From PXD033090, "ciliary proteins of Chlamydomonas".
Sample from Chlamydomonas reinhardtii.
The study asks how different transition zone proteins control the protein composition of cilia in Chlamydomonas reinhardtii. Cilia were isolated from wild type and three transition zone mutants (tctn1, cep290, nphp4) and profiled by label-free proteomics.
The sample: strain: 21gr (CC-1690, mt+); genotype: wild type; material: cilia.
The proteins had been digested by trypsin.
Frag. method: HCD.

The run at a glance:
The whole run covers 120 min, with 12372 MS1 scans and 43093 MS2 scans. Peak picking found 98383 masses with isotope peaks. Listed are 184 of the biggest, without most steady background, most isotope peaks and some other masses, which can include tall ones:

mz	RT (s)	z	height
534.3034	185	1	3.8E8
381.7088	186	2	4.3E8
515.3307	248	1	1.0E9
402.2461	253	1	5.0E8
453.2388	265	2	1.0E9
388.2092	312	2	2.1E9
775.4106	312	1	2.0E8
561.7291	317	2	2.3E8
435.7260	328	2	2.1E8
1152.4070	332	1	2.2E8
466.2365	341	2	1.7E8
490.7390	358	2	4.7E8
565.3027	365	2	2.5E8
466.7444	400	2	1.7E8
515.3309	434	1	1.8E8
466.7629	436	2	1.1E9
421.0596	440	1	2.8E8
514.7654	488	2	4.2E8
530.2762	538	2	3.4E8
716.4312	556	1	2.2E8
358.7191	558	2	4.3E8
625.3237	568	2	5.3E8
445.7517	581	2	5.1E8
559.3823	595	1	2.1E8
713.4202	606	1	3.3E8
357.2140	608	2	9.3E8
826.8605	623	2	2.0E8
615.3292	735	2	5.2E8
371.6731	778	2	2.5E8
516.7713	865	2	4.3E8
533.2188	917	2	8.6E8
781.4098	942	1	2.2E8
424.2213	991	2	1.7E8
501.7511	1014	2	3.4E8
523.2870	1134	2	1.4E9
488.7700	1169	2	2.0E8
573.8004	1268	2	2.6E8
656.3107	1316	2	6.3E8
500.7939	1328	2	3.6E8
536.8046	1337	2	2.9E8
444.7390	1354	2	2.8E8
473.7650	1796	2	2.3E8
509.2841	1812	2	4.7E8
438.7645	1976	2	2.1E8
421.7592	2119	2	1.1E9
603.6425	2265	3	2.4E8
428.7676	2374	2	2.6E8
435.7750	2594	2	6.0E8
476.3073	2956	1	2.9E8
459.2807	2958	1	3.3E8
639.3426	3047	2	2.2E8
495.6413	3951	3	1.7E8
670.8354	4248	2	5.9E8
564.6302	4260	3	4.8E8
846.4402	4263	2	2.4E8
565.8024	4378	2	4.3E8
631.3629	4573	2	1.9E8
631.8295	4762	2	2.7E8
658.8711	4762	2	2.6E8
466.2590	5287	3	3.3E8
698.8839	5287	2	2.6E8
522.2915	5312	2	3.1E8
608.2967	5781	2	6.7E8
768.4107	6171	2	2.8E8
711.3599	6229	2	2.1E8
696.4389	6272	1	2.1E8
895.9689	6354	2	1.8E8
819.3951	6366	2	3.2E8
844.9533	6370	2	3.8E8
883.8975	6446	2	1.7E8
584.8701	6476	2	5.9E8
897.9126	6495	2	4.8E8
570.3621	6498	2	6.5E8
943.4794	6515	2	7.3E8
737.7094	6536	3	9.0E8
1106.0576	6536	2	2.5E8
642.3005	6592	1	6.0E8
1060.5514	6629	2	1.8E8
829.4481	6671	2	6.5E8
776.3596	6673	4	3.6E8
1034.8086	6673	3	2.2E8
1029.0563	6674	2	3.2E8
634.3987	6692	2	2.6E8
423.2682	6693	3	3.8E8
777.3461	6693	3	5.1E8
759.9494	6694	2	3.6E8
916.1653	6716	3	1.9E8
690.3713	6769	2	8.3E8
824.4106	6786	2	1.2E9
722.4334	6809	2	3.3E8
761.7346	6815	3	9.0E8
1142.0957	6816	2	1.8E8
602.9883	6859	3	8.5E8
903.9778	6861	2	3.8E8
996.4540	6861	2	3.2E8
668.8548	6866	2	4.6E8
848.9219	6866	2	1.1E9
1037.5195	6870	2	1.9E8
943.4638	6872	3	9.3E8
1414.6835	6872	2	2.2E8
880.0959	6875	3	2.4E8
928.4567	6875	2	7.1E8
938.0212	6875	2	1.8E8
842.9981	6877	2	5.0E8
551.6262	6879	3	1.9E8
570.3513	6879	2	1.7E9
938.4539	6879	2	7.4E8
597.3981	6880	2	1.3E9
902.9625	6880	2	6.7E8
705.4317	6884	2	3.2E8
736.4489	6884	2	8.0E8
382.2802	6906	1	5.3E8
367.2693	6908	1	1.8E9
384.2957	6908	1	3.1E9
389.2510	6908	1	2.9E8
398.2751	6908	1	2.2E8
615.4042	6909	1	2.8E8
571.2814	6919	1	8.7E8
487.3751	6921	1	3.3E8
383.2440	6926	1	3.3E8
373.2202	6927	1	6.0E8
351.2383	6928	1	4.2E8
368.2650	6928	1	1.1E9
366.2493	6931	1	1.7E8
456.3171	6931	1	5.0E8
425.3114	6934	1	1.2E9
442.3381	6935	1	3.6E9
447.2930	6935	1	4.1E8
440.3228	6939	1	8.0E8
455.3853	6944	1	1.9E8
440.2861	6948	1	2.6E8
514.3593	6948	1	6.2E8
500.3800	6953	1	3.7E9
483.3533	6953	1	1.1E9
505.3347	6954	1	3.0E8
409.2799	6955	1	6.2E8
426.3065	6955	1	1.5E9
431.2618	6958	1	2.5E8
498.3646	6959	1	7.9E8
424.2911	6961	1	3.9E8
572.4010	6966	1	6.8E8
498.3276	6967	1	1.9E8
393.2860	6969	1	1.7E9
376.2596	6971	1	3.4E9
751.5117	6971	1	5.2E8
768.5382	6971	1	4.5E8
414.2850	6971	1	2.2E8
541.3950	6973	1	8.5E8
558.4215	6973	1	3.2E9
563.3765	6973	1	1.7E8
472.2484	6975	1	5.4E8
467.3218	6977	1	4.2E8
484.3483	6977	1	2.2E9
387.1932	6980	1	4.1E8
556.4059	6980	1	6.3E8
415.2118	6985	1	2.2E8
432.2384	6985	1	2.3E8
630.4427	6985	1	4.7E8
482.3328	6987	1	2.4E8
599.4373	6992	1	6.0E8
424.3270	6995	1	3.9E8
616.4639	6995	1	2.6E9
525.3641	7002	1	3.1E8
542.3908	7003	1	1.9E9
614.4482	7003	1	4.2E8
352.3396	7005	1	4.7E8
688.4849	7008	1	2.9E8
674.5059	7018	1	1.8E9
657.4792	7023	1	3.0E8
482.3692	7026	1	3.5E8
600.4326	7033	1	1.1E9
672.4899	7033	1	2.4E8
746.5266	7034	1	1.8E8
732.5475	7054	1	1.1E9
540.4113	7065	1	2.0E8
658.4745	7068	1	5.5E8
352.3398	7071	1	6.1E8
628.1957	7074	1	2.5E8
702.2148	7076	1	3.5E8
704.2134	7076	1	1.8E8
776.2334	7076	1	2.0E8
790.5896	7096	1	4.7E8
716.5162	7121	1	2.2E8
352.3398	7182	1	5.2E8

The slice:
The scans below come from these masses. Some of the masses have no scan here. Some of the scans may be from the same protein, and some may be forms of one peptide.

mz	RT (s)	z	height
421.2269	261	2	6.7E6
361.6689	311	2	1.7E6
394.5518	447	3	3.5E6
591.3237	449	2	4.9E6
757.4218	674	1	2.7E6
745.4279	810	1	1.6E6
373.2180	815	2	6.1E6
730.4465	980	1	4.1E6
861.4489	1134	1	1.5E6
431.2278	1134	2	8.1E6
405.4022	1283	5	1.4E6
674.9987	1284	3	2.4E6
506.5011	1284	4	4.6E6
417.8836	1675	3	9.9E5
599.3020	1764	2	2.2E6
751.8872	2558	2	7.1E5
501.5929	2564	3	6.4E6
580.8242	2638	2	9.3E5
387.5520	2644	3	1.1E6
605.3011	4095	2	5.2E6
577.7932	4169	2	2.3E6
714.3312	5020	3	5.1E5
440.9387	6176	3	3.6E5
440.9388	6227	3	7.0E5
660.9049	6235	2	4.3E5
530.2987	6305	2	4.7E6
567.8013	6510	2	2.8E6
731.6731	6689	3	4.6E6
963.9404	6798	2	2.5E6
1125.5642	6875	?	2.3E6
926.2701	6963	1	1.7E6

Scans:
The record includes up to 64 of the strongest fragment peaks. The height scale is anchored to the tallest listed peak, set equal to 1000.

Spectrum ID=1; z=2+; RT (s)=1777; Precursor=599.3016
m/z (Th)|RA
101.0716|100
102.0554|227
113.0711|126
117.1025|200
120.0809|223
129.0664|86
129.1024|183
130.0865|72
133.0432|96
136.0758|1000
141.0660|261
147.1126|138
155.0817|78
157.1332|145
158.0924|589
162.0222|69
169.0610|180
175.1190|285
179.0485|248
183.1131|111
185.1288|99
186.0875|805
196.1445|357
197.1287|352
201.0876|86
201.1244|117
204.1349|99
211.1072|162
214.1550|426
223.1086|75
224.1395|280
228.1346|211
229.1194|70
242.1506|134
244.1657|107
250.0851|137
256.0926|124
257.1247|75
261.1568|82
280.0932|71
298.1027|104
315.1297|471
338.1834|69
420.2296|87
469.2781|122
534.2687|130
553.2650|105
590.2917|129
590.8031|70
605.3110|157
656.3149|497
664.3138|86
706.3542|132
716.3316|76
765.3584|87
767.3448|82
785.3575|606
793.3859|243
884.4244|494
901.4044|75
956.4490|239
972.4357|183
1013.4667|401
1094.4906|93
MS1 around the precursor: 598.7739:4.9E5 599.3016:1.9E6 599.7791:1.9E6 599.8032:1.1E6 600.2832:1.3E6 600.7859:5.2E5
Ions assigned:
147.11  y1 +K
420.23  y3 +C(cam)L
534.27  y4 +N
605.31  y5 +A
706.35  y6 +T
793.39  y7 +S
956.45  y8 +Y
242.15  b2 +QL
129.10  y1-18
130.09  y1-17
224.14  b2-18
101.07  a1
214.16  a2
590.29  parent-18^2+
133.04  imm(C(cam))
136.08  imm(Y)
ID: QLYSTANC(cam)LK [99%]
From: Dynein-1-beta heavy chain, flagellar inner arm I1 complex (DHC10, Q9MBF8)
Further peaks fit a co-eluting peptide: NAEVEGNFYR/2 at m/z 599.78, with y1 175.12, b2 186.09, b3 315.13, y2 338.18, y5 656.31, y6 785.36, y7 884.42, y8 1013.47

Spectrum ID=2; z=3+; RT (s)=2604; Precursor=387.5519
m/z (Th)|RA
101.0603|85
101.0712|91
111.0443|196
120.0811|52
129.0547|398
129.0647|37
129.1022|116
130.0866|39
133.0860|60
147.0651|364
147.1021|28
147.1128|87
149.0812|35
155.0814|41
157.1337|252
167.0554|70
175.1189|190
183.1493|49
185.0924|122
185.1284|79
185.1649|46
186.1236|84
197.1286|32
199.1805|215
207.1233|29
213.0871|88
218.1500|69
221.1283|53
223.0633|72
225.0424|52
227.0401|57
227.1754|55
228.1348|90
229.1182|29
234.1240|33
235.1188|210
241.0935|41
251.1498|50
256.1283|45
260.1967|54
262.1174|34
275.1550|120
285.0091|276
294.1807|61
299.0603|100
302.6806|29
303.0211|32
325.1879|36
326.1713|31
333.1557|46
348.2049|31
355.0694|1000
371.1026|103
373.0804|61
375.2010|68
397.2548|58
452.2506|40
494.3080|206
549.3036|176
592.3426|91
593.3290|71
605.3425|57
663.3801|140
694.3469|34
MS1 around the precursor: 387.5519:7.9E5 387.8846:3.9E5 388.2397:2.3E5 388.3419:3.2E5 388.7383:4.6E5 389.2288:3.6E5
Ions assigned:
147.11  y1 +K
260.20  y2 +L
397.25  y3 +H
494.31  y4 +P
213.09  b2 +DP
326.17  b3 +L
129.10  y1-18
130.09  y1-17
605.34  y5-17
185.09  a2
101.07  imm(Q)
ID: DPLNVQPHLK [90%]
From: Dynein-1-beta heavy chain, flagellar inner arm I1 complex (DHC10, Q9MBF8)

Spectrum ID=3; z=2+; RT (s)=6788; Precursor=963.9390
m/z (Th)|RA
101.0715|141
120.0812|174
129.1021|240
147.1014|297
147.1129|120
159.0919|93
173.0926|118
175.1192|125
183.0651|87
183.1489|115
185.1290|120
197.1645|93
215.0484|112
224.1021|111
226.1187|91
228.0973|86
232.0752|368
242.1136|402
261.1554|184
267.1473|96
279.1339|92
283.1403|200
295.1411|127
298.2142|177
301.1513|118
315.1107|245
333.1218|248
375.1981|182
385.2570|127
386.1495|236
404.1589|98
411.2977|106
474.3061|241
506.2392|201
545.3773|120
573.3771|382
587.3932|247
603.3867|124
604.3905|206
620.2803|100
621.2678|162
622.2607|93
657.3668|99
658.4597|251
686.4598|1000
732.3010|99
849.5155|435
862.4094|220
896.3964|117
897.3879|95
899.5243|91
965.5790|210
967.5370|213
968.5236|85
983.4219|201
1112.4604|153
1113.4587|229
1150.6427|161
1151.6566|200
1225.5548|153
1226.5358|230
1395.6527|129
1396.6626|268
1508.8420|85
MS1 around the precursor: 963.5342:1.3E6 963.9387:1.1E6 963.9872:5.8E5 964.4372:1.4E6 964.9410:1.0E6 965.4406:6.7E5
Ions assigned:
147.11  y1 +K
261.16  y2 +N
375.20  y3 +N
506.24  y4 +M
621.27  y5 +D
896.40  y7 +FQ
983.42  y8 +S
1112.46  y9 +E
1225.55  y10 +L
1395.65  y12 +GL
232.08  b2 +AC(cam)
333.12  b3 +T
404.16  b4 +A
129.10  y1-18
732.30  y6-17
315.11  b3-18
386.15  b4-18
283.14  internal TAQ-18
301.15  internal TAQ
101.07  imm(Q)
120.08  imm(F)
ID: AC(cam)TAQGLLESFQDMNNK [99%]
From: Dynein-1-beta heavy chain, flagellar inner arm I1 complex (DHC10, Q9MBF8)

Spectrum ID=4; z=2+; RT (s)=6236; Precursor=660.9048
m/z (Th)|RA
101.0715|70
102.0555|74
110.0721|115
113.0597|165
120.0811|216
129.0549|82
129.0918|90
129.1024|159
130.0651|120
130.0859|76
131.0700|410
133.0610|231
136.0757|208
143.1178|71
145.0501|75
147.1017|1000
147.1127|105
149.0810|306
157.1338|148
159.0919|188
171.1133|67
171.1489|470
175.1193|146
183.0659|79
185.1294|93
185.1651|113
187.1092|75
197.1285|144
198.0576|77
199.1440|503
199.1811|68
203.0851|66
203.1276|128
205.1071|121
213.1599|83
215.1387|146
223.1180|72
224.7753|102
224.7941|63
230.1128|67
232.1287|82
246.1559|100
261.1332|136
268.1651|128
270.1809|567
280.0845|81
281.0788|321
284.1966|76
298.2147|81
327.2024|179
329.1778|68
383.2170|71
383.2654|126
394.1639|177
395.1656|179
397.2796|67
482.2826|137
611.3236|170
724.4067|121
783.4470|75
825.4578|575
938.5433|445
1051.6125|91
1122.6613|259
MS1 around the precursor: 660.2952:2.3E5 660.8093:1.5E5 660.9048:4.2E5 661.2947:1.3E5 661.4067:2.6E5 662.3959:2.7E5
Ions assigned:
175.12  y1 +R
246.16  y2 +A
383.22  y3 +H
482.28  y4 +V
611.32  y5 +E
724.41  y6 +I
825.46  y7 +T
938.54  y8 +I
1122.66  y10 +AL
199.14  b2 +VV
270.18  b3 +A
383.27  b4 +L
171.15  a2
284.20  internal VAL
298.21  internal ALI
397.28  internal VALI
102.06  imm(E)
110.07  imm(H)
ID: VVALITIEVHAR [99%]
From: Dynein-1-beta heavy chain, flagellar inner arm I1 complex (DHC10, Q9MBF8)

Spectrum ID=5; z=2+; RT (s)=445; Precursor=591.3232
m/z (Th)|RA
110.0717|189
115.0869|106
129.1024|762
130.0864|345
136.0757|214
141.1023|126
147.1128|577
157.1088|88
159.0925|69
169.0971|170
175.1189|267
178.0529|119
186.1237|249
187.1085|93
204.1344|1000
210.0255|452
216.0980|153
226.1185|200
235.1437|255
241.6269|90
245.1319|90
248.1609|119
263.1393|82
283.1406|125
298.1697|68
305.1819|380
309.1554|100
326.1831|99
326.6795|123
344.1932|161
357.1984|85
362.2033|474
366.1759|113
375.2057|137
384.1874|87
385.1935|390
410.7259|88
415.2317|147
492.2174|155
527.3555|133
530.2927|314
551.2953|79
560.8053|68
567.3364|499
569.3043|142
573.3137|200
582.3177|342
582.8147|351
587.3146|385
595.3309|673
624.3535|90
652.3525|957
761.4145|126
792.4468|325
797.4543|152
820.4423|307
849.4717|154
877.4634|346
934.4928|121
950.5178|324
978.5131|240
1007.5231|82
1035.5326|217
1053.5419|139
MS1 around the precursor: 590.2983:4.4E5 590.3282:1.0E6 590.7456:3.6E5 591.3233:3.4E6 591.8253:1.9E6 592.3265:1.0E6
Ions assigned:
147.11  y1 +K
204.13  y2 +G
305.18  y3 +T
362.20  y4 +G
530.29  y6 +PA
587.31  y7 +G
797.45  y9 +PL
385.19  b4
595.33  b6 +PL
298.17  b6^2+
652.35  b7 +G
326.68  b7^2+
375.21  b8^2+ +P
820.44  b9 +A
410.73  b9^2+
877.46  b10 +G
978.51  b11 +T
1035.53  b12 +G
129.10  y1-18
130.09  y1-17
186.12  y2-18
187.11  y2-17
344.19  y4-18
415.23  y5-18
569.30  y7-18
1007.52  y12-18
357.20  a4
567.34  a6
624.35  a7
792.45  a9
849.47  a10
950.52  a11
582.32  parent-18^2+
582.81  parent-17^2+
141.10  internal PA-28
169.10  internal PA
216.10  internal GTG
226.12  internal GPA
283.14  internal GPAG
384.19  internal PAGTG
ID: RGGNPLGPAGTGK [99%]
From: Dynein-1-beta heavy chain, flagellar inner arm I1 complex (DHC10, Q9MBF8)

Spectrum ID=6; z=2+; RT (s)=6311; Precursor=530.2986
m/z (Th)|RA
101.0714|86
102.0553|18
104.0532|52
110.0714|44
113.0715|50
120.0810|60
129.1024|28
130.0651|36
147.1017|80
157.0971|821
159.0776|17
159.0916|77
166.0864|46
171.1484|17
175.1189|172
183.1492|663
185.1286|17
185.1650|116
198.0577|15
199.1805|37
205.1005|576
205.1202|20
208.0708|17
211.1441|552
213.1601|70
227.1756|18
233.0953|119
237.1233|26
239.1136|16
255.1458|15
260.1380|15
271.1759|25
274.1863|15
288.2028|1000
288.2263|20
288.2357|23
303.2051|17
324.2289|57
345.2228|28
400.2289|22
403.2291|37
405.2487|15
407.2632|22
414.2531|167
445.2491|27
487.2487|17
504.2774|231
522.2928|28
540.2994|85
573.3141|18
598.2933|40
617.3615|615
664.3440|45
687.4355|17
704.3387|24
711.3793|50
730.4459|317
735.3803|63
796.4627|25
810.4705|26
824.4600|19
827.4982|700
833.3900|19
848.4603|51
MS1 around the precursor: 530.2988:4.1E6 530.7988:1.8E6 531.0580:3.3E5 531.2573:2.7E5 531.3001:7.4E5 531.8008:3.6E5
Ions assigned:
175.12  y1 +R
288.20  y2 +L
403.23  y3 +D
504.28  y4 +T
617.36  y5 +I
730.45  y6 +L
827.50  y7 +P
414.25  y7^2+
233.10  b2 +TM
271.18  y2-17
487.25  y4-17
810.47  y7-17
405.25  y7-18^2+
205.10  a2
183.15  internal PL-28
199.18  internal LI-28
211.14  internal PL
227.18  internal LI
324.23  internal PLI
540.30  internal PLITD
104.05  imm(M)
ID: TMPLITDLR [99%]
From: Dynein-1-beta heavy chain, flagellar inner arm I1 complex (DHC10, Q9MBF8)

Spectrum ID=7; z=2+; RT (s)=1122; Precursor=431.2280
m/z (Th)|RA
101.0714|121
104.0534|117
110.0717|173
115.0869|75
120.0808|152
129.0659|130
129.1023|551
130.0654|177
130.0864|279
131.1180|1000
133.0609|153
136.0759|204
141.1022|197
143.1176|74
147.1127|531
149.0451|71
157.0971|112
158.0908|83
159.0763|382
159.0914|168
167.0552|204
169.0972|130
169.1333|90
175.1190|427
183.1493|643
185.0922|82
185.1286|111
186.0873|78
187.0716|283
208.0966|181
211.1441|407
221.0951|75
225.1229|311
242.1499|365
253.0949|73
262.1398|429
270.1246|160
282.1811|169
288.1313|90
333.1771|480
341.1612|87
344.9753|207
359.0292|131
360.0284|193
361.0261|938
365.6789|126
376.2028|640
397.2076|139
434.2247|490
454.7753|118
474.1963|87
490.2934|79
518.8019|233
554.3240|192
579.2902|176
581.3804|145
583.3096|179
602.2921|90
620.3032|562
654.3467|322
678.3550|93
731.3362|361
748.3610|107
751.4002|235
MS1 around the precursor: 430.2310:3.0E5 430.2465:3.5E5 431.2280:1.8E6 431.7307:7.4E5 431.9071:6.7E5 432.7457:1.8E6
Ions assigned:
147.11  y1 +K
262.14  y2 +D
333.18  y3 +A
434.22  y4 +T
620.30  y5 +W
748.36  y6 +Q
242.15  b2 +LQ
129.10  y1-18
130.09  y1-17
602.29  y5-18
731.34  y6-17
365.68  y6-18^2+
225.12  b2-17
474.20  internal WTAD
101.07  imm(Q)
159.09  imm(W)
ID: LQWTADK [99%]
From: Dynein-1-beta heavy chain, flagellar inner arm I1 complex (DHC10, Q9MBF8)

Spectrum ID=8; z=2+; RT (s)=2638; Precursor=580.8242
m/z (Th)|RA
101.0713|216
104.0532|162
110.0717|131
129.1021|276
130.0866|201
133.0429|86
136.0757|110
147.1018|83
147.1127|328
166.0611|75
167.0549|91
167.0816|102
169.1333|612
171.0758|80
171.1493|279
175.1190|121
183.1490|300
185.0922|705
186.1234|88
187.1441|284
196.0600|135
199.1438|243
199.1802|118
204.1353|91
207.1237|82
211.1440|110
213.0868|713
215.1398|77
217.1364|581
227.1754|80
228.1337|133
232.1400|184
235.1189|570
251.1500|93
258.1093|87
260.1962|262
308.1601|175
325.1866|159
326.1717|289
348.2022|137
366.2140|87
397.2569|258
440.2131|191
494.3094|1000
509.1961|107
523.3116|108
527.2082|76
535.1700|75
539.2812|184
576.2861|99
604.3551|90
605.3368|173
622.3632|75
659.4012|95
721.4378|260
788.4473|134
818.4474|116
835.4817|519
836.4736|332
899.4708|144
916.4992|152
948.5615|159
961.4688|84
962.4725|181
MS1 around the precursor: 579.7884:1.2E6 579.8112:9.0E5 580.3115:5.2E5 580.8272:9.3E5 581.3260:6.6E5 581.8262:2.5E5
The same neutral mass as scan 2, in a different charge state. Recurring here: that scan's b2, b3, y1, y2, y3 and y4.
Ions assigned:
147.11  y1 +K
260.20  y2 +L
397.26  y3 +H
494.31  y4 +P
622.36  y5 +Q
721.44  y6 +V
835.48  y7 +N
948.56  y8 +L
523.31  y9^2+ +P
213.09  b2 +DP
326.17  b3 +L
440.21  b4 +N
539.28  b5 +V
129.10  y1-18
130.09  y1-17
605.34  y5-17
818.45  y7-17
308.16  b3-18
185.09  a2
183.15  internal PL-28
207.12  internal PH-28
211.14  internal PL
228.13  internal LN
235.12  internal PH
251.15  internal HL
325.19  internal PLN
348.20  internal PHL
101.07  imm(Q)
110.07  imm(H)
ID: DPLNVQPHLK [99%]
From: Dynein-1-beta heavy chain, flagellar inner arm I1 complex (DHC10, Q9MBF8)

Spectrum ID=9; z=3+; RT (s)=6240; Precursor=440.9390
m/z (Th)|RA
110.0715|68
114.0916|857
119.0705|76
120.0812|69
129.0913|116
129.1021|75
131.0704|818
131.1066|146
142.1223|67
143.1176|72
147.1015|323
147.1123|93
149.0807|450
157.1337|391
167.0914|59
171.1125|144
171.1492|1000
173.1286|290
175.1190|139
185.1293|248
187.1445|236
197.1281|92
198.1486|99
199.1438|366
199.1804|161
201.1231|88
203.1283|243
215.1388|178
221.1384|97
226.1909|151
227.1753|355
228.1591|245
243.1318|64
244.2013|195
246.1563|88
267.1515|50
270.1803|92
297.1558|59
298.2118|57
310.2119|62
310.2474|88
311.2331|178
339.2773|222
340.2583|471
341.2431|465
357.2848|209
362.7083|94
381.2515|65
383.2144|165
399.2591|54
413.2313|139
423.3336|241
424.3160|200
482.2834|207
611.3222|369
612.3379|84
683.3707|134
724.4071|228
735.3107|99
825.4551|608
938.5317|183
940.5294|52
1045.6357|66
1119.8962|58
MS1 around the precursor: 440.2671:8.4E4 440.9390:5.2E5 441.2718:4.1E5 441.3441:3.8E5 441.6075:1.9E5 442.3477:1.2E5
The same neutral mass as scan 4, in a different charge state and at about the same time. Recurring here: that scan's y1, y2, y3, y4, y5, y6, y7 and y8.
Ions assigned:
175.12  y1 +R
246.16  y2 +A
383.21  y3 +H
482.28  y4 +V
611.32  y5 +E
724.41  y6 +I
362.71  y6^2+
825.46  y7 +T
413.23  y7^2+
938.53  y8 +I
199.14  b2 +VV
270.18  b3 +A
171.15  a2
298.21  internal ALI
399.26  internal ALIT
110.07  imm(H)
ID: VVALITIEVHAR [99%]
From: Dynein-1-beta heavy chain, flagellar inner arm I1 complex (DHC10, Q9MBF8)

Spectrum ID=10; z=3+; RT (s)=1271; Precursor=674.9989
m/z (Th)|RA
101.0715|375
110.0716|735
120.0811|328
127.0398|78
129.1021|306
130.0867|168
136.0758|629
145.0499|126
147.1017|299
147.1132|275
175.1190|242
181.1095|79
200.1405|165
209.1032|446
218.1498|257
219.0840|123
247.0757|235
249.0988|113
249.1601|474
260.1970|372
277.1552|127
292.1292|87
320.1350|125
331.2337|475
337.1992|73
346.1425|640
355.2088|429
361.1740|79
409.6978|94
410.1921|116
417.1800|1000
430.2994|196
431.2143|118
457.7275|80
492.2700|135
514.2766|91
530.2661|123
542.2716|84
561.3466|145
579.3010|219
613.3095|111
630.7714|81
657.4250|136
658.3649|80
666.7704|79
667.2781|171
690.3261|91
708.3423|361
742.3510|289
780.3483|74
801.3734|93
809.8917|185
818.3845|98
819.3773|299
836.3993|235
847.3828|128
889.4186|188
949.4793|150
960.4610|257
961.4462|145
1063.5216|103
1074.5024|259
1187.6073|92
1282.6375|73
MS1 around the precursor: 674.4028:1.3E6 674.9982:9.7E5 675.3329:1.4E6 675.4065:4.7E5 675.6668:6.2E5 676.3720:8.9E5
Ions assigned:
147.11  y1 +K
218.15  y2 +A
355.21  y3 +H
492.27  y4 +H
579.30  y5 +S
708.34  y6 +E
836.40  y7 +Q
949.48  y8 +L
1063.52  y9 +N
809.89  y14^2+
277.16  b2 +IY
542.27  b4 +QH
613.31  b5 +A
742.35  b6 +E
889.42  b7 +F
960.46  b8 +A
1074.50  b9 +N
129.10  y1-18
130.09  y1-17
200.14  y2-18
337.20  y3-18
690.33  y6-18
818.38  y7-18
819.38  y7-17
409.70  y7-18^2+
410.19  y7-17^2+
801.37  y14-17^2+
249.16  a2
514.28  a4
181.11  internal HA-28
209.10  internal HA
292.13  internal YQ
101.07  imm(Q)
110.07  imm(H)
120.08  imm(F)
136.08  imm(Y)
ID: IYQHAEFANLQESHHAK [99%]
From: Dynein-1-beta heavy chain, flagellar inner arm I1 complex (DHC10, Q9MBF8)

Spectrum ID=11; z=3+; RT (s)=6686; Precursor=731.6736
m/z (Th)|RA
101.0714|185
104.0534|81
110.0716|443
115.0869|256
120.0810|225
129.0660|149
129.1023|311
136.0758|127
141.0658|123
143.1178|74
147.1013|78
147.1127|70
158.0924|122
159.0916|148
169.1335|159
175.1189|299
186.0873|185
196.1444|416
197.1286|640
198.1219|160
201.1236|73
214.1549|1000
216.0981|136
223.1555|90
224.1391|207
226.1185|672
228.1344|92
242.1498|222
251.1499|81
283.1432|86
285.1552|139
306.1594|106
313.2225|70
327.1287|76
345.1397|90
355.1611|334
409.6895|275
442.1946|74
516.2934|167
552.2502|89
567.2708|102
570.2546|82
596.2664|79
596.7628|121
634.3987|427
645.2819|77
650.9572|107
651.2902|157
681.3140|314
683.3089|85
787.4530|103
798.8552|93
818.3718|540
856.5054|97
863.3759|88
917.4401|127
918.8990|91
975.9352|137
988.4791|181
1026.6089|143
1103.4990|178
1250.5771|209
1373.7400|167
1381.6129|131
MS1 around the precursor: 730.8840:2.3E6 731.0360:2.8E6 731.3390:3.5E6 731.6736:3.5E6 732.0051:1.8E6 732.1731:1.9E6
Ions assigned:
175.12  y1 +R
306.16  y2 +M
567.27  y4 +NF
681.31  y5 +N
818.37  y6 +H
409.69  y6^2+
917.44  y7 +V
988.48  y8 +A
1103.50  y9 +D
552.25  y9^2+
1250.58  y10 +F
1381.61  y11 +M
798.86  y13^2+ +SQ
863.38  y14^2+ +E
975.94  y16^2+ +PQ
650.96  y16^3+
242.15  b2 +QL
158.09  y1-17
918.90  y15-17^2+
224.14  b2-18
101.07  a1
214.15  a2
198.12  internal PQ-28
216.10  internal SQ
226.12  internal PQ
327.13  internal QES-18
345.14  internal QES
355.16  internal PQE
442.19  internal PQES
570.25  internal PQESQ
104.05  imm(M)
110.07  imm(H)
120.08  imm(F)
651.29  y16^3+ isotope
ID: QLPQESQMFDAVHNNFMR isolated at M+1 [99%]
From: Dynein-1-beta heavy chain, flagellar inner arm I1 complex (DHC10, Q9MBF8)

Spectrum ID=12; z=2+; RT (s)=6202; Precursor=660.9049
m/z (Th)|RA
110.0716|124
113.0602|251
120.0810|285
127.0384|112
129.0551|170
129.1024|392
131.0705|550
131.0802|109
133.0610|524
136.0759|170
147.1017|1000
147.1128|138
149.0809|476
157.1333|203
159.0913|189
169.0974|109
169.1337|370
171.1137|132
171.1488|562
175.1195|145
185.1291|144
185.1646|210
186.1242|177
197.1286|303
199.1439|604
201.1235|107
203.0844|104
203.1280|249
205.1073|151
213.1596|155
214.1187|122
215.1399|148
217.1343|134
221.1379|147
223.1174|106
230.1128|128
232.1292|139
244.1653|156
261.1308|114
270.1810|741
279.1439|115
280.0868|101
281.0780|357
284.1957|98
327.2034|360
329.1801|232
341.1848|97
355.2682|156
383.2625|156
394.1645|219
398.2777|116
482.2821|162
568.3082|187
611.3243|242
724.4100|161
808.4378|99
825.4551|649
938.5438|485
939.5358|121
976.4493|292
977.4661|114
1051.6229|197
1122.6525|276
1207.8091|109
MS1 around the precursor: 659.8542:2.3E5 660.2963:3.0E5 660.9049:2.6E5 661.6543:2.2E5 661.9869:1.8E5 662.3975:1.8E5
Same neutral mass as scan 9, in a different charge state. The peaks in common include scan 9's b2, b3, y1, y4, y5, y6, y7 and y8.
Ions assigned:
175.12  y1 +R
482.28  y4 +VHA
611.32  y5 +E
724.41  y6 +I
825.46  y7 +T
938.54  y8 +I
1051.62  y9 +L
1122.65  y10 +A
199.14  b2 +VV
270.18  b3 +A
383.26  b4 +L
808.44  y7-17
171.15  a2
355.27  a4
284.20  internal VAL
110.07  imm(H)
ID: VVALITIEVHAR [99%]
From: Dynein-1-beta heavy chain, flagellar inner arm I1 complex (DHC10, Q9MBF8)

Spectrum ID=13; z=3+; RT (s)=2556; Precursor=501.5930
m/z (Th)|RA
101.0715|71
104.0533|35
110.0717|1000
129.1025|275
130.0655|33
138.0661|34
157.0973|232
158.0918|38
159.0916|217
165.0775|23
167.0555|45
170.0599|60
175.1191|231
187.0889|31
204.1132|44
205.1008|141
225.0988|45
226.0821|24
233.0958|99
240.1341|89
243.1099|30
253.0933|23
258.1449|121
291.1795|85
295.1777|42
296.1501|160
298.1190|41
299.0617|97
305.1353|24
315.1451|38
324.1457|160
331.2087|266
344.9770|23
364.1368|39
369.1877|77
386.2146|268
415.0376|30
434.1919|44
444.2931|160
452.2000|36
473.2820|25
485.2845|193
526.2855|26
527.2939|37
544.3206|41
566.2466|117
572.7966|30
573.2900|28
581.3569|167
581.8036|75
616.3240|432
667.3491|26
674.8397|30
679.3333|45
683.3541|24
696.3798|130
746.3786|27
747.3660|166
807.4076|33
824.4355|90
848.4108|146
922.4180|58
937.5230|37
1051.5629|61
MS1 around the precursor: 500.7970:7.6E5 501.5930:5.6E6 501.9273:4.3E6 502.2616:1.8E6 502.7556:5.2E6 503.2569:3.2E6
Ions assigned:
175.12  y1 +R
331.21  y3 +GV
444.29  y4 +I
581.36  y5 +H
291.18  y5^2+
696.38  y6 +D
824.44  y7 +Q
937.52  y8 +L
1051.56  y9 +N
526.29  y9^2+
683.35  y11^2+ +WQ
324.15  b2 +HW
452.20  b3 +Q
566.25  b4 +N
679.33  b5 +L
922.42  b7 +QD
158.09  y1-17
807.41  y7-17
581.80  y10-17^2+
674.84  y11-17^2+
434.19  b3-18
296.15  a2
129.10  internal GV-28
157.10  internal GV
225.10  internal DH-28
243.11  internal QN
253.09  internal DH
315.15  internal WQ
101.07  imm(Q)
110.07  imm(H)
159.09  imm(W)
ID: HWQNLQDHIGVR [99%]
From: Dynein-1-beta heavy chain, flagellar inner arm I1 complex (DHC10, Q9MBF8)

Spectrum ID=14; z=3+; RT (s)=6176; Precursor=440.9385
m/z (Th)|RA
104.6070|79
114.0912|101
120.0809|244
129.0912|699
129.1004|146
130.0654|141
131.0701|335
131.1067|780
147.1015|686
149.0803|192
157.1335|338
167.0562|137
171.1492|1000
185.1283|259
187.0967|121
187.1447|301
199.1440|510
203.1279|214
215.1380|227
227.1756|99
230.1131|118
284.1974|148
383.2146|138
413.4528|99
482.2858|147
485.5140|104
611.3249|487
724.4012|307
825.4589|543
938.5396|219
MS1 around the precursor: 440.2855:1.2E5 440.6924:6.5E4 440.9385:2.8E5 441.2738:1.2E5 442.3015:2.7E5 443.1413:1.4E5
Same neutral mass as scan 4, at another charge. The peaks in common include that scan's b2, y3, y4, y5, y7 and y8.
Ions assigned:
383.21  y3 +HAR
482.29  y4 +V
611.32  y5 +E
825.46  y7 +TI
938.54  y8 +I
199.14  b2 +VV
171.15  a2
284.20  internal VAL
ID: VVALITIEVHAR [99%]
From: Dynein-1-beta heavy chain, flagellar inner arm I1 complex (DHC10, Q9MBF8)

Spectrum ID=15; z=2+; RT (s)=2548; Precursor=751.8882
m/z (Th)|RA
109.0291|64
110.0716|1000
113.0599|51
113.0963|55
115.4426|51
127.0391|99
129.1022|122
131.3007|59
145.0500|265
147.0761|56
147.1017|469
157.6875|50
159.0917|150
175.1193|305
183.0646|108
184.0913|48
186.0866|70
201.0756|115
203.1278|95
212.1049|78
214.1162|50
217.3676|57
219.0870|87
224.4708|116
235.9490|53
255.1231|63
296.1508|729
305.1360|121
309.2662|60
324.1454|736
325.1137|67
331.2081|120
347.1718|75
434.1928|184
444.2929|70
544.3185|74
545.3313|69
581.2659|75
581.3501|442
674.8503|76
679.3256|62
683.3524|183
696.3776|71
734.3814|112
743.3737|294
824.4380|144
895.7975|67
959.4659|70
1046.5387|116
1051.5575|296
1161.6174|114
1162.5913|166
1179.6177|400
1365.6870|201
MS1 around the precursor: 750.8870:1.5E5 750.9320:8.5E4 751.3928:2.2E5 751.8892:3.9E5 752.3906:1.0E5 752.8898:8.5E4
The same neutral mass as scan 13, at another charge and at about the same time. Recurring here: that scan's y1, y3, y4, y5, y6, y7, y9 and y11^2+.
Ions assigned:
175.12  y1 +R
331.21  y3 +GV
444.29  y4 +I
581.35  y5 +H
696.38  y6 +D
824.44  y7 +Q
1051.56  y9 +NL
1179.62  y10 +Q
1365.69  y11 +W
683.35  y11^2+
324.15  b2 +HW
679.33  b5 +QNL
1161.62  y10-18
1162.59  y10-17
674.85  y11-17^2+
434.19  b3-18
296.15  a2
743.37  parent-17^2+
110.07  imm(H)
159.09  imm(W)
ID: HWQNLQDHIGVR [99%]
From: Dynein-1-beta heavy chain, flagellar inner arm I1 complex (DHC10, Q9MBF8)

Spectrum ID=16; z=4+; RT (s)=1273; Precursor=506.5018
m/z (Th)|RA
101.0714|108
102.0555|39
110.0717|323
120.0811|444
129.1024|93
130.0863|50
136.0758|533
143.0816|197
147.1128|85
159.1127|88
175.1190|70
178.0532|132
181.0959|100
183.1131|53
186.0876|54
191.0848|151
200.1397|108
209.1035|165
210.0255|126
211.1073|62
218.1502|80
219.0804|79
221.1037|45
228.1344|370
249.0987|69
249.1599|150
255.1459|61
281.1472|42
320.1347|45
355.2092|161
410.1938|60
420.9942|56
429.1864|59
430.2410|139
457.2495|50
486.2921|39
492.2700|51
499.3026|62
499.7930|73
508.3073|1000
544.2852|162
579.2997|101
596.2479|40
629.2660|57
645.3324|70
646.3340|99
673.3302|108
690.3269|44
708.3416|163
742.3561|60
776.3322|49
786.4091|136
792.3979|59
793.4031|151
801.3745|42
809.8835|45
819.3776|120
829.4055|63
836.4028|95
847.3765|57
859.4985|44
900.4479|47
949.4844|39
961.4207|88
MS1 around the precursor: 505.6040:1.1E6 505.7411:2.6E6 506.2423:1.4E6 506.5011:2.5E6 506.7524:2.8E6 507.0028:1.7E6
Same neutral mass as scan 10, at another charge and at about the same time. Recurring here: that scan's y2, y3, y4, y5, y6, y7, y8 and y14^2+.
Ions assigned:
147.11  y1 +K
218.15  y2 +A
355.21  y3 +H
492.27  y4 +H
579.30  y5 +S
708.34  y6 +E
836.40  y7 +Q
949.48  y8 +L
809.88  y14^2+
742.36  b6
129.10  y1-18
130.09  y1-17
200.14  y2-18
281.15  y5-18^2+
690.33  y6-18
819.38  y7-17
410.19  y7-17^2+
801.37  y14-17^2+
249.16  a2
429.19  internal YQH
101.07  imm(Q)
102.06  imm(E)
110.07  imm(H)
120.08  imm(F)
136.08  imm(Y)
ID: IYQHAEFANLQESHHAK [99%]
From: Dynein-1-beta heavy chain, flagellar inner arm I1 complex (DHC10, Q9MBF8)

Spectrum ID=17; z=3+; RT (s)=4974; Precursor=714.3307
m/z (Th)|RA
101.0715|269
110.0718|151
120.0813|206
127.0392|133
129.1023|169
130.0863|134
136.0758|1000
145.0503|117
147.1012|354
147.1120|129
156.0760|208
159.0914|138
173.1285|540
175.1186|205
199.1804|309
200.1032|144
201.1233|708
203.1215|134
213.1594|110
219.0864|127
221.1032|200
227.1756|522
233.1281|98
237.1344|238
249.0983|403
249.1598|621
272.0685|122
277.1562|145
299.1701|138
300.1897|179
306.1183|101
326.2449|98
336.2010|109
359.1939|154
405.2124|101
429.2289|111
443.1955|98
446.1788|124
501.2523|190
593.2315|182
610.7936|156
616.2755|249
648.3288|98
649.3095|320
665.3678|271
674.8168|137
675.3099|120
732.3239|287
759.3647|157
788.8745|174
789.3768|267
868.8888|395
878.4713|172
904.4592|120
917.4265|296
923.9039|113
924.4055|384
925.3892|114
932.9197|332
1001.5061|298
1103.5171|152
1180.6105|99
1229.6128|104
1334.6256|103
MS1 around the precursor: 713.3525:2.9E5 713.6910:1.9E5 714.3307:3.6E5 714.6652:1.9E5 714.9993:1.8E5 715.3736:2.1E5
Ions assigned:
175.12  y1 +R
649.31  y6
674.82  y12^2+
732.32  y13^2+ +D
788.87  y14^2+ +I
868.89  y15^2+ +C(cam)
932.92  y16^2+ +Q
277.16  b2 +YL
405.21  b3 +Q
923.90  y16-18^2+
924.41  y16-17^2+
249.16  a2
101.07  imm(Q)
136.08  imm(Y)
789.38  y14^2+ isotope
ID: YLQC(cam)IDEIRGEDGATNMR [90%]
From: Dynein-1-beta heavy chain, flagellar inner arm I1 complex (DHC10, Q9MBF8)
Further peaks fit a co-eluting peptide: LLVWSAAGSNAPDK/2 at m/z 714.88, with y1 147.11, b2 227.18, b3 326.24, y3 359.19, y8 759.36, y10 917.43, y11 1103.52

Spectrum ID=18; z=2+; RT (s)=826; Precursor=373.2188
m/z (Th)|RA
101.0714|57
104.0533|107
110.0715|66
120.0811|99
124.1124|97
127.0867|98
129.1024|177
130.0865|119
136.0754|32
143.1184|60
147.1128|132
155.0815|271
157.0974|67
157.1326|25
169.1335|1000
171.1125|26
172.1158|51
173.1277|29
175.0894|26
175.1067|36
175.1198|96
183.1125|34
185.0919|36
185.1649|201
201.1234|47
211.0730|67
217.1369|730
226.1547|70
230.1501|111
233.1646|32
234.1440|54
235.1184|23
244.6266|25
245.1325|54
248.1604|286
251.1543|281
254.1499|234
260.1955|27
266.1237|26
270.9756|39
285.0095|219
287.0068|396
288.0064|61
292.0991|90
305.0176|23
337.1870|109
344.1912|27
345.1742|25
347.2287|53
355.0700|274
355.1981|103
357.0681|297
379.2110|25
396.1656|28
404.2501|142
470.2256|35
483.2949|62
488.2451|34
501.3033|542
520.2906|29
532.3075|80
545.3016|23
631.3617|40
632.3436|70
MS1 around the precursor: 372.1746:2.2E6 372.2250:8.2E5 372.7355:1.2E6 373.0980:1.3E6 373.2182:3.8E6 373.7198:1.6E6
Ions assigned:
147.11  y1 +K
248.16  y2 +T
347.23  y3 +V
404.25  y4 +G
501.30  y5 +P
251.15  y5^2+
632.34  y6 +M
245.13  b2 +IM
129.10  y1-18
130.09  y1-17
230.15  y2-18
483.29  y5-18
217.14  a2
254.15  internal PGV
355.20  internal PGVT
104.05  imm(M)
ID: IMPGVTK [99%]
From: Dynein-1-beta heavy chain, flagellar inner arm I1 complex (DHC10, Q9MBF8)

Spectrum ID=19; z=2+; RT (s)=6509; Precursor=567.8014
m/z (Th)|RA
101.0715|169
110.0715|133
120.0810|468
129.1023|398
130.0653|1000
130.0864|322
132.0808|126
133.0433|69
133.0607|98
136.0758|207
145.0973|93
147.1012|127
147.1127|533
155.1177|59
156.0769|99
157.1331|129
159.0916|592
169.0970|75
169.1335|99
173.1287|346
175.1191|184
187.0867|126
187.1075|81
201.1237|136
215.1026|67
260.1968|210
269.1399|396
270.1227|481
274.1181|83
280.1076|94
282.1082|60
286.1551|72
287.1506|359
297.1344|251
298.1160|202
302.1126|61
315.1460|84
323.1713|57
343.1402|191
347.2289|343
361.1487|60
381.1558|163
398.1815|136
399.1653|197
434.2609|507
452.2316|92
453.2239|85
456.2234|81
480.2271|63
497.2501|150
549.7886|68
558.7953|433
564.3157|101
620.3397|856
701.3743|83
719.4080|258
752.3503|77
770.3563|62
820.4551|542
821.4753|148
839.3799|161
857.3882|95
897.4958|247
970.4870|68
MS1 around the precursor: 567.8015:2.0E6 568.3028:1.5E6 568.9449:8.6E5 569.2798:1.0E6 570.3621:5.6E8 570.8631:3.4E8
Ions assigned:
147.11  y1 +K
260.20  y2 +L
347.23  y3 +S
434.26  y4 +S
620.34  y5 +W
719.41  y6 +V
820.46  y7 +T
315.15  b2 +QW
129.10  y1-18
130.09  y1-17
297.13  b2-18
298.12  b2-17
398.18  b3-18
399.17  b3-17
497.25  b4-18
770.36  b6-18
857.39  b7-18
101.07  a1
287.15  a2
558.80  parent-18^2+
173.13  internal TV-28
201.12  internal TV
274.12  internal WS
286.16  internal VW
343.14  internal WSS-18
361.15  internal WSS
159.09  imm(W)
ID: QWTVWSSLK [99%]
From: Dynein-1-beta heavy chain, flagellar inner arm I1 complex (DHC10, Q9MBF8)

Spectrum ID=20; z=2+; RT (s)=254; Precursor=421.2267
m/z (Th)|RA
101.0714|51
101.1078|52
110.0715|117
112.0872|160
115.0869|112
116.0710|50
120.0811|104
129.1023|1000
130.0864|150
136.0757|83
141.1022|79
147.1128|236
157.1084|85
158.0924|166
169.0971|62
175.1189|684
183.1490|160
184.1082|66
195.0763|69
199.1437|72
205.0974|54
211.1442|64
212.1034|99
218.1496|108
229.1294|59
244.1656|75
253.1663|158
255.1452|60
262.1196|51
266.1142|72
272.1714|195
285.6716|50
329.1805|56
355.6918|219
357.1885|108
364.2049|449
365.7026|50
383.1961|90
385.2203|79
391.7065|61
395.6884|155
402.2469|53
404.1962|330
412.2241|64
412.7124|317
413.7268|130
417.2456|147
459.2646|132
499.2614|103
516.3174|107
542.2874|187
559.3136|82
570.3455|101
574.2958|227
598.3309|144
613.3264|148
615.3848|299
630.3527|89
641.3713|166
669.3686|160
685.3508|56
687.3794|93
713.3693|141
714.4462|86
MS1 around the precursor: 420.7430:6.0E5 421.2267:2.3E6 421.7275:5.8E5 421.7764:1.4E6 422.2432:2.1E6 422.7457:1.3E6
Ions assigned:
175.12  y1 +R
272.17  y2 +P
559.31  y4 +MR
630.35  y5 +A
364.20  y6^2+ +P
212.10  b2 +NP
157.11  y1-18
158.09  y1-17
542.29  y4-17
613.33  y5-17
355.69  y6-17^2+
195.08  b2-17
266.11  b3-17
184.11  a2
255.15  a3
412.22  parent-18^2+
412.71  parent-17^2+
112.09  imm(R-17)
ID: NPAMRPR [99%]
From: Dynein-1-beta heavy chain, flagellar inner arm I1 complex (DHC10, Q9MBF8)
Further peaks fit a co-eluting peptide: KVVVAQAK/2 at m/z 421.78, with y1 147.11, y2 218.15, y4 417.25, y5 516.32, y6 615.38, y7 714.45

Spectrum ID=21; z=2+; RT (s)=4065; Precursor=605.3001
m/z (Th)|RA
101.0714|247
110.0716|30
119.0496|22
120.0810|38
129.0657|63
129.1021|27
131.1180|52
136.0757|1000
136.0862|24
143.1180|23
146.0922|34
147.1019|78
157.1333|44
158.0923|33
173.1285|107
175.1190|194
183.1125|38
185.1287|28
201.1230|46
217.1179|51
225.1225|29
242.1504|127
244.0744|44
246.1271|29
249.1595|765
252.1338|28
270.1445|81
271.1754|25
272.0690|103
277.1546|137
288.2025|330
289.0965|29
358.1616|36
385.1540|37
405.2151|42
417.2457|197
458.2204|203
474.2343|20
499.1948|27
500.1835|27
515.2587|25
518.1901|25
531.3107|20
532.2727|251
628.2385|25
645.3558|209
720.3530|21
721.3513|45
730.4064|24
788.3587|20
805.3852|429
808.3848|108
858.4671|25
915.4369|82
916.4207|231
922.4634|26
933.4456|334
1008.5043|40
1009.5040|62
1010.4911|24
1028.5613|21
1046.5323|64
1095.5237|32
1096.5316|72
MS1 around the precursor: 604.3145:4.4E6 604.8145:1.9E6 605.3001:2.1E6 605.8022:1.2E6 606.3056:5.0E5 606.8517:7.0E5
Compared with scan 17, this peptide measures about 931.38 Da lighter. The peaks in common include that scan's b2, b3 and y1.
Ions assigned:
175.12  y1 +R
288.20  y2 +I
417.25  y3 +E
532.27  y4 +D
645.36  y5 +I
805.39  y6 +C(cam)
933.45  y7 +Q
1046.53  y8 +L
277.15  b2 +YL
405.22  b3 +Q
158.09  y1-17
271.18  y2-17
788.36  y6-17
915.44  y7-18
916.42  y7-17
458.22  y7-18^2+
515.26  y8-17^2+
249.16  a2
242.15  internal LQ
289.10  internal QC(cam)
358.16  internal IDE
518.19  internal C(cam)IDE
101.07  imm(Q)
136.08  imm(Y)
ID: YLQC(cam)IDEIR [99%]
From: Dynein-1-beta heavy chain, flagellar inner arm I1 complex (DHC10, Q9MBF8)

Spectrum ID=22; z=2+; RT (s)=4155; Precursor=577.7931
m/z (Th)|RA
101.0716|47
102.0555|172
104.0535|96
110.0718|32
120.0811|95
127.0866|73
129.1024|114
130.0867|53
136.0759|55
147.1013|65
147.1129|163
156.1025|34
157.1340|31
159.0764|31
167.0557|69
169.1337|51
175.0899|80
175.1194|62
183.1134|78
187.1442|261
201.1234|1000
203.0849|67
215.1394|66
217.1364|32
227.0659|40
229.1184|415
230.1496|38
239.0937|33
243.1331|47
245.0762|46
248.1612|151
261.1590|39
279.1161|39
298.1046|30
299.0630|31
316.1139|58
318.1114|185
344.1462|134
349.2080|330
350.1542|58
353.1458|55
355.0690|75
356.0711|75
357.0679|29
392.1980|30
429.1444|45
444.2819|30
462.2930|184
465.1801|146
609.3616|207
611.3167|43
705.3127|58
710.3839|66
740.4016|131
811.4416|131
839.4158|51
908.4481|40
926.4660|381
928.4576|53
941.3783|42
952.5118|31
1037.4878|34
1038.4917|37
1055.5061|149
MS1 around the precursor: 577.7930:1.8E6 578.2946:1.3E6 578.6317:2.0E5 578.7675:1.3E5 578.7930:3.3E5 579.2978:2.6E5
Ions assigned:
147.11  y1 +K
248.16  y2 +T
349.21  y3 +T
462.29  y4 +L
609.36  y5 +F
740.40  y6 +M
811.44  y7 +A
926.47  y8 +D
1055.51  y9 +E
229.12  b2 +VE
344.15  b3 +D
129.10  y1-18
130.09  y1-17
230.15  y2-18
444.28  y4-18
908.45  y8-18
1038.49  y9-17
201.12  a2
175.09  internal AM-28
187.14  internal LT-28
203.08  internal AM
215.14  internal LT
227.07  internal ED-18
245.08  internal ED
261.16  internal FL
279.12  internal MF
298.10  internal EDA-18
316.11  internal EDA
318.11  internal DAM
350.15  internal AMF
392.20  internal MFL
465.18  internal DAMF
102.06  imm(E)
104.05  imm(M)
120.08  imm(F)
ID: VEDAMFLTTK [99%]
From: Dynein-1-beta heavy chain, flagellar inner arm I1 complex (DHC10, Q9MBF8)

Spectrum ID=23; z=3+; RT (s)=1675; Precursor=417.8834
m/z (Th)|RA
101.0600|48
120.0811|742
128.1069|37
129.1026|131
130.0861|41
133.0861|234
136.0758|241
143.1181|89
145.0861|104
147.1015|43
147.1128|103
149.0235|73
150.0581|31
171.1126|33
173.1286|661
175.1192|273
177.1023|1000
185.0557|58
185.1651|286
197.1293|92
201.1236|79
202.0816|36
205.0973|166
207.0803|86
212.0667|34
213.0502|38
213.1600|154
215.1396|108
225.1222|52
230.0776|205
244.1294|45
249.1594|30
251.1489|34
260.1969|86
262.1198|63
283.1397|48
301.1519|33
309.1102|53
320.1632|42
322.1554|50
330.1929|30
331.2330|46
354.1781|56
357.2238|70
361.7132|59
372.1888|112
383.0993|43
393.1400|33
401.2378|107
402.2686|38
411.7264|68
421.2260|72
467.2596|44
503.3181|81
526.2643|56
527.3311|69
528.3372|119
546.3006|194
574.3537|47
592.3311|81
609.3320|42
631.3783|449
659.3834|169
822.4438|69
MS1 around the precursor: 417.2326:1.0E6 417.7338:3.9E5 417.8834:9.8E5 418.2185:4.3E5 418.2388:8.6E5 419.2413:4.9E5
Ions assigned:
175.12  y1 +R
546.30  y4 +ENK
659.38  y5 +L
330.19  y5^2+
822.44  y6 +Y
411.73  y6^2+
526.26  y8^2+ +DN
201.12  b2 +SL
173.13  a2
354.18  internal ENK-18
372.19  internal ENK
393.14  internal DNY
136.08  imm(Y)
ID: SLDNYLENKR [99%]
From: Dynein-1-beta heavy chain, flagellar inner arm I1 complex (DHC10, Q9MBF8)

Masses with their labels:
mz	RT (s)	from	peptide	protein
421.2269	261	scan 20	NPAMRPR	DHC10
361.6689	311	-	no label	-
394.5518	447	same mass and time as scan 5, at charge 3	RGGNPLGPAGTGK	DHC10
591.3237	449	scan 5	RGGNPLGPAGTGK	DHC10
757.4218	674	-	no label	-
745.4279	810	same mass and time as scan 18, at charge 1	IMPGVTK	DHC10
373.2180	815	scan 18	IMPGVTK	DHC10
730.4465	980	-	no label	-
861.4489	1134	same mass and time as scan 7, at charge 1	LQWTADK	DHC10
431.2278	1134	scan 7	LQWTADK	DHC10
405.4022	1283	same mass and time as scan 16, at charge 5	IYQHAEFANLQESHHAK	DHC10
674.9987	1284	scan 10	IYQHAEFANLQESHHAK	DHC10
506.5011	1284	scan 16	IYQHAEFANLQESHHAK	DHC10
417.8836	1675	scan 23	SLDNYLENKR	DHC10
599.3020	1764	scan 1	QLYSTANC(cam)LK	DHC10
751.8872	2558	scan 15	HWQNLQDHIGVR	DHC10
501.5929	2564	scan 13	HWQNLQDHIGVR	DHC10
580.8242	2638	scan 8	DPLNVQPHLK	DHC10
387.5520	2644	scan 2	DPLNVQPHLK	DHC10
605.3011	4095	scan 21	YLQC(cam)IDEIR	DHC10
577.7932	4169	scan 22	VEDAMFLTTK	DHC10
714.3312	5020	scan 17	YLQC(cam)IDEIRGEDGATNMR	DHC10
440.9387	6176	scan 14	VVALITIEVHAR	DHC10
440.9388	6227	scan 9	VVALITIEVHAR	DHC10
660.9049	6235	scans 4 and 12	VVALITIEVHAR	DHC10
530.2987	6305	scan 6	TMPLITDLR	DHC10
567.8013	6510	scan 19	QWTVWSSLK	DHC10
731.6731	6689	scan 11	QLPQESQMFDAVHNNFMR isolated at M+1	DHC10
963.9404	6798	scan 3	AC(cam)TAQGLLESFQDMNNK	DHC10
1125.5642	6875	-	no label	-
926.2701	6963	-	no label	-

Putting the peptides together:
- Scans 1, 2, 3, 4, 5, 6, 7, 8, 9, 10, 11, 12, 13, 14, 15, 16, 17, 18, 19, 20, 21, 22 and 23: 17 peptides of Dynein-1-beta heavy chain, flagellar inner arm I1 complex (DHC10, Q9MBF8). These scans cover residues 747-760, 811-827, 1043-1060, 1329-1337, 1346-1373, 1511-1528, 1532-1558, 1565-1574, 1597-1606, 1659-1668, 1751-1762 and 1839-1851 of its 4513 residues.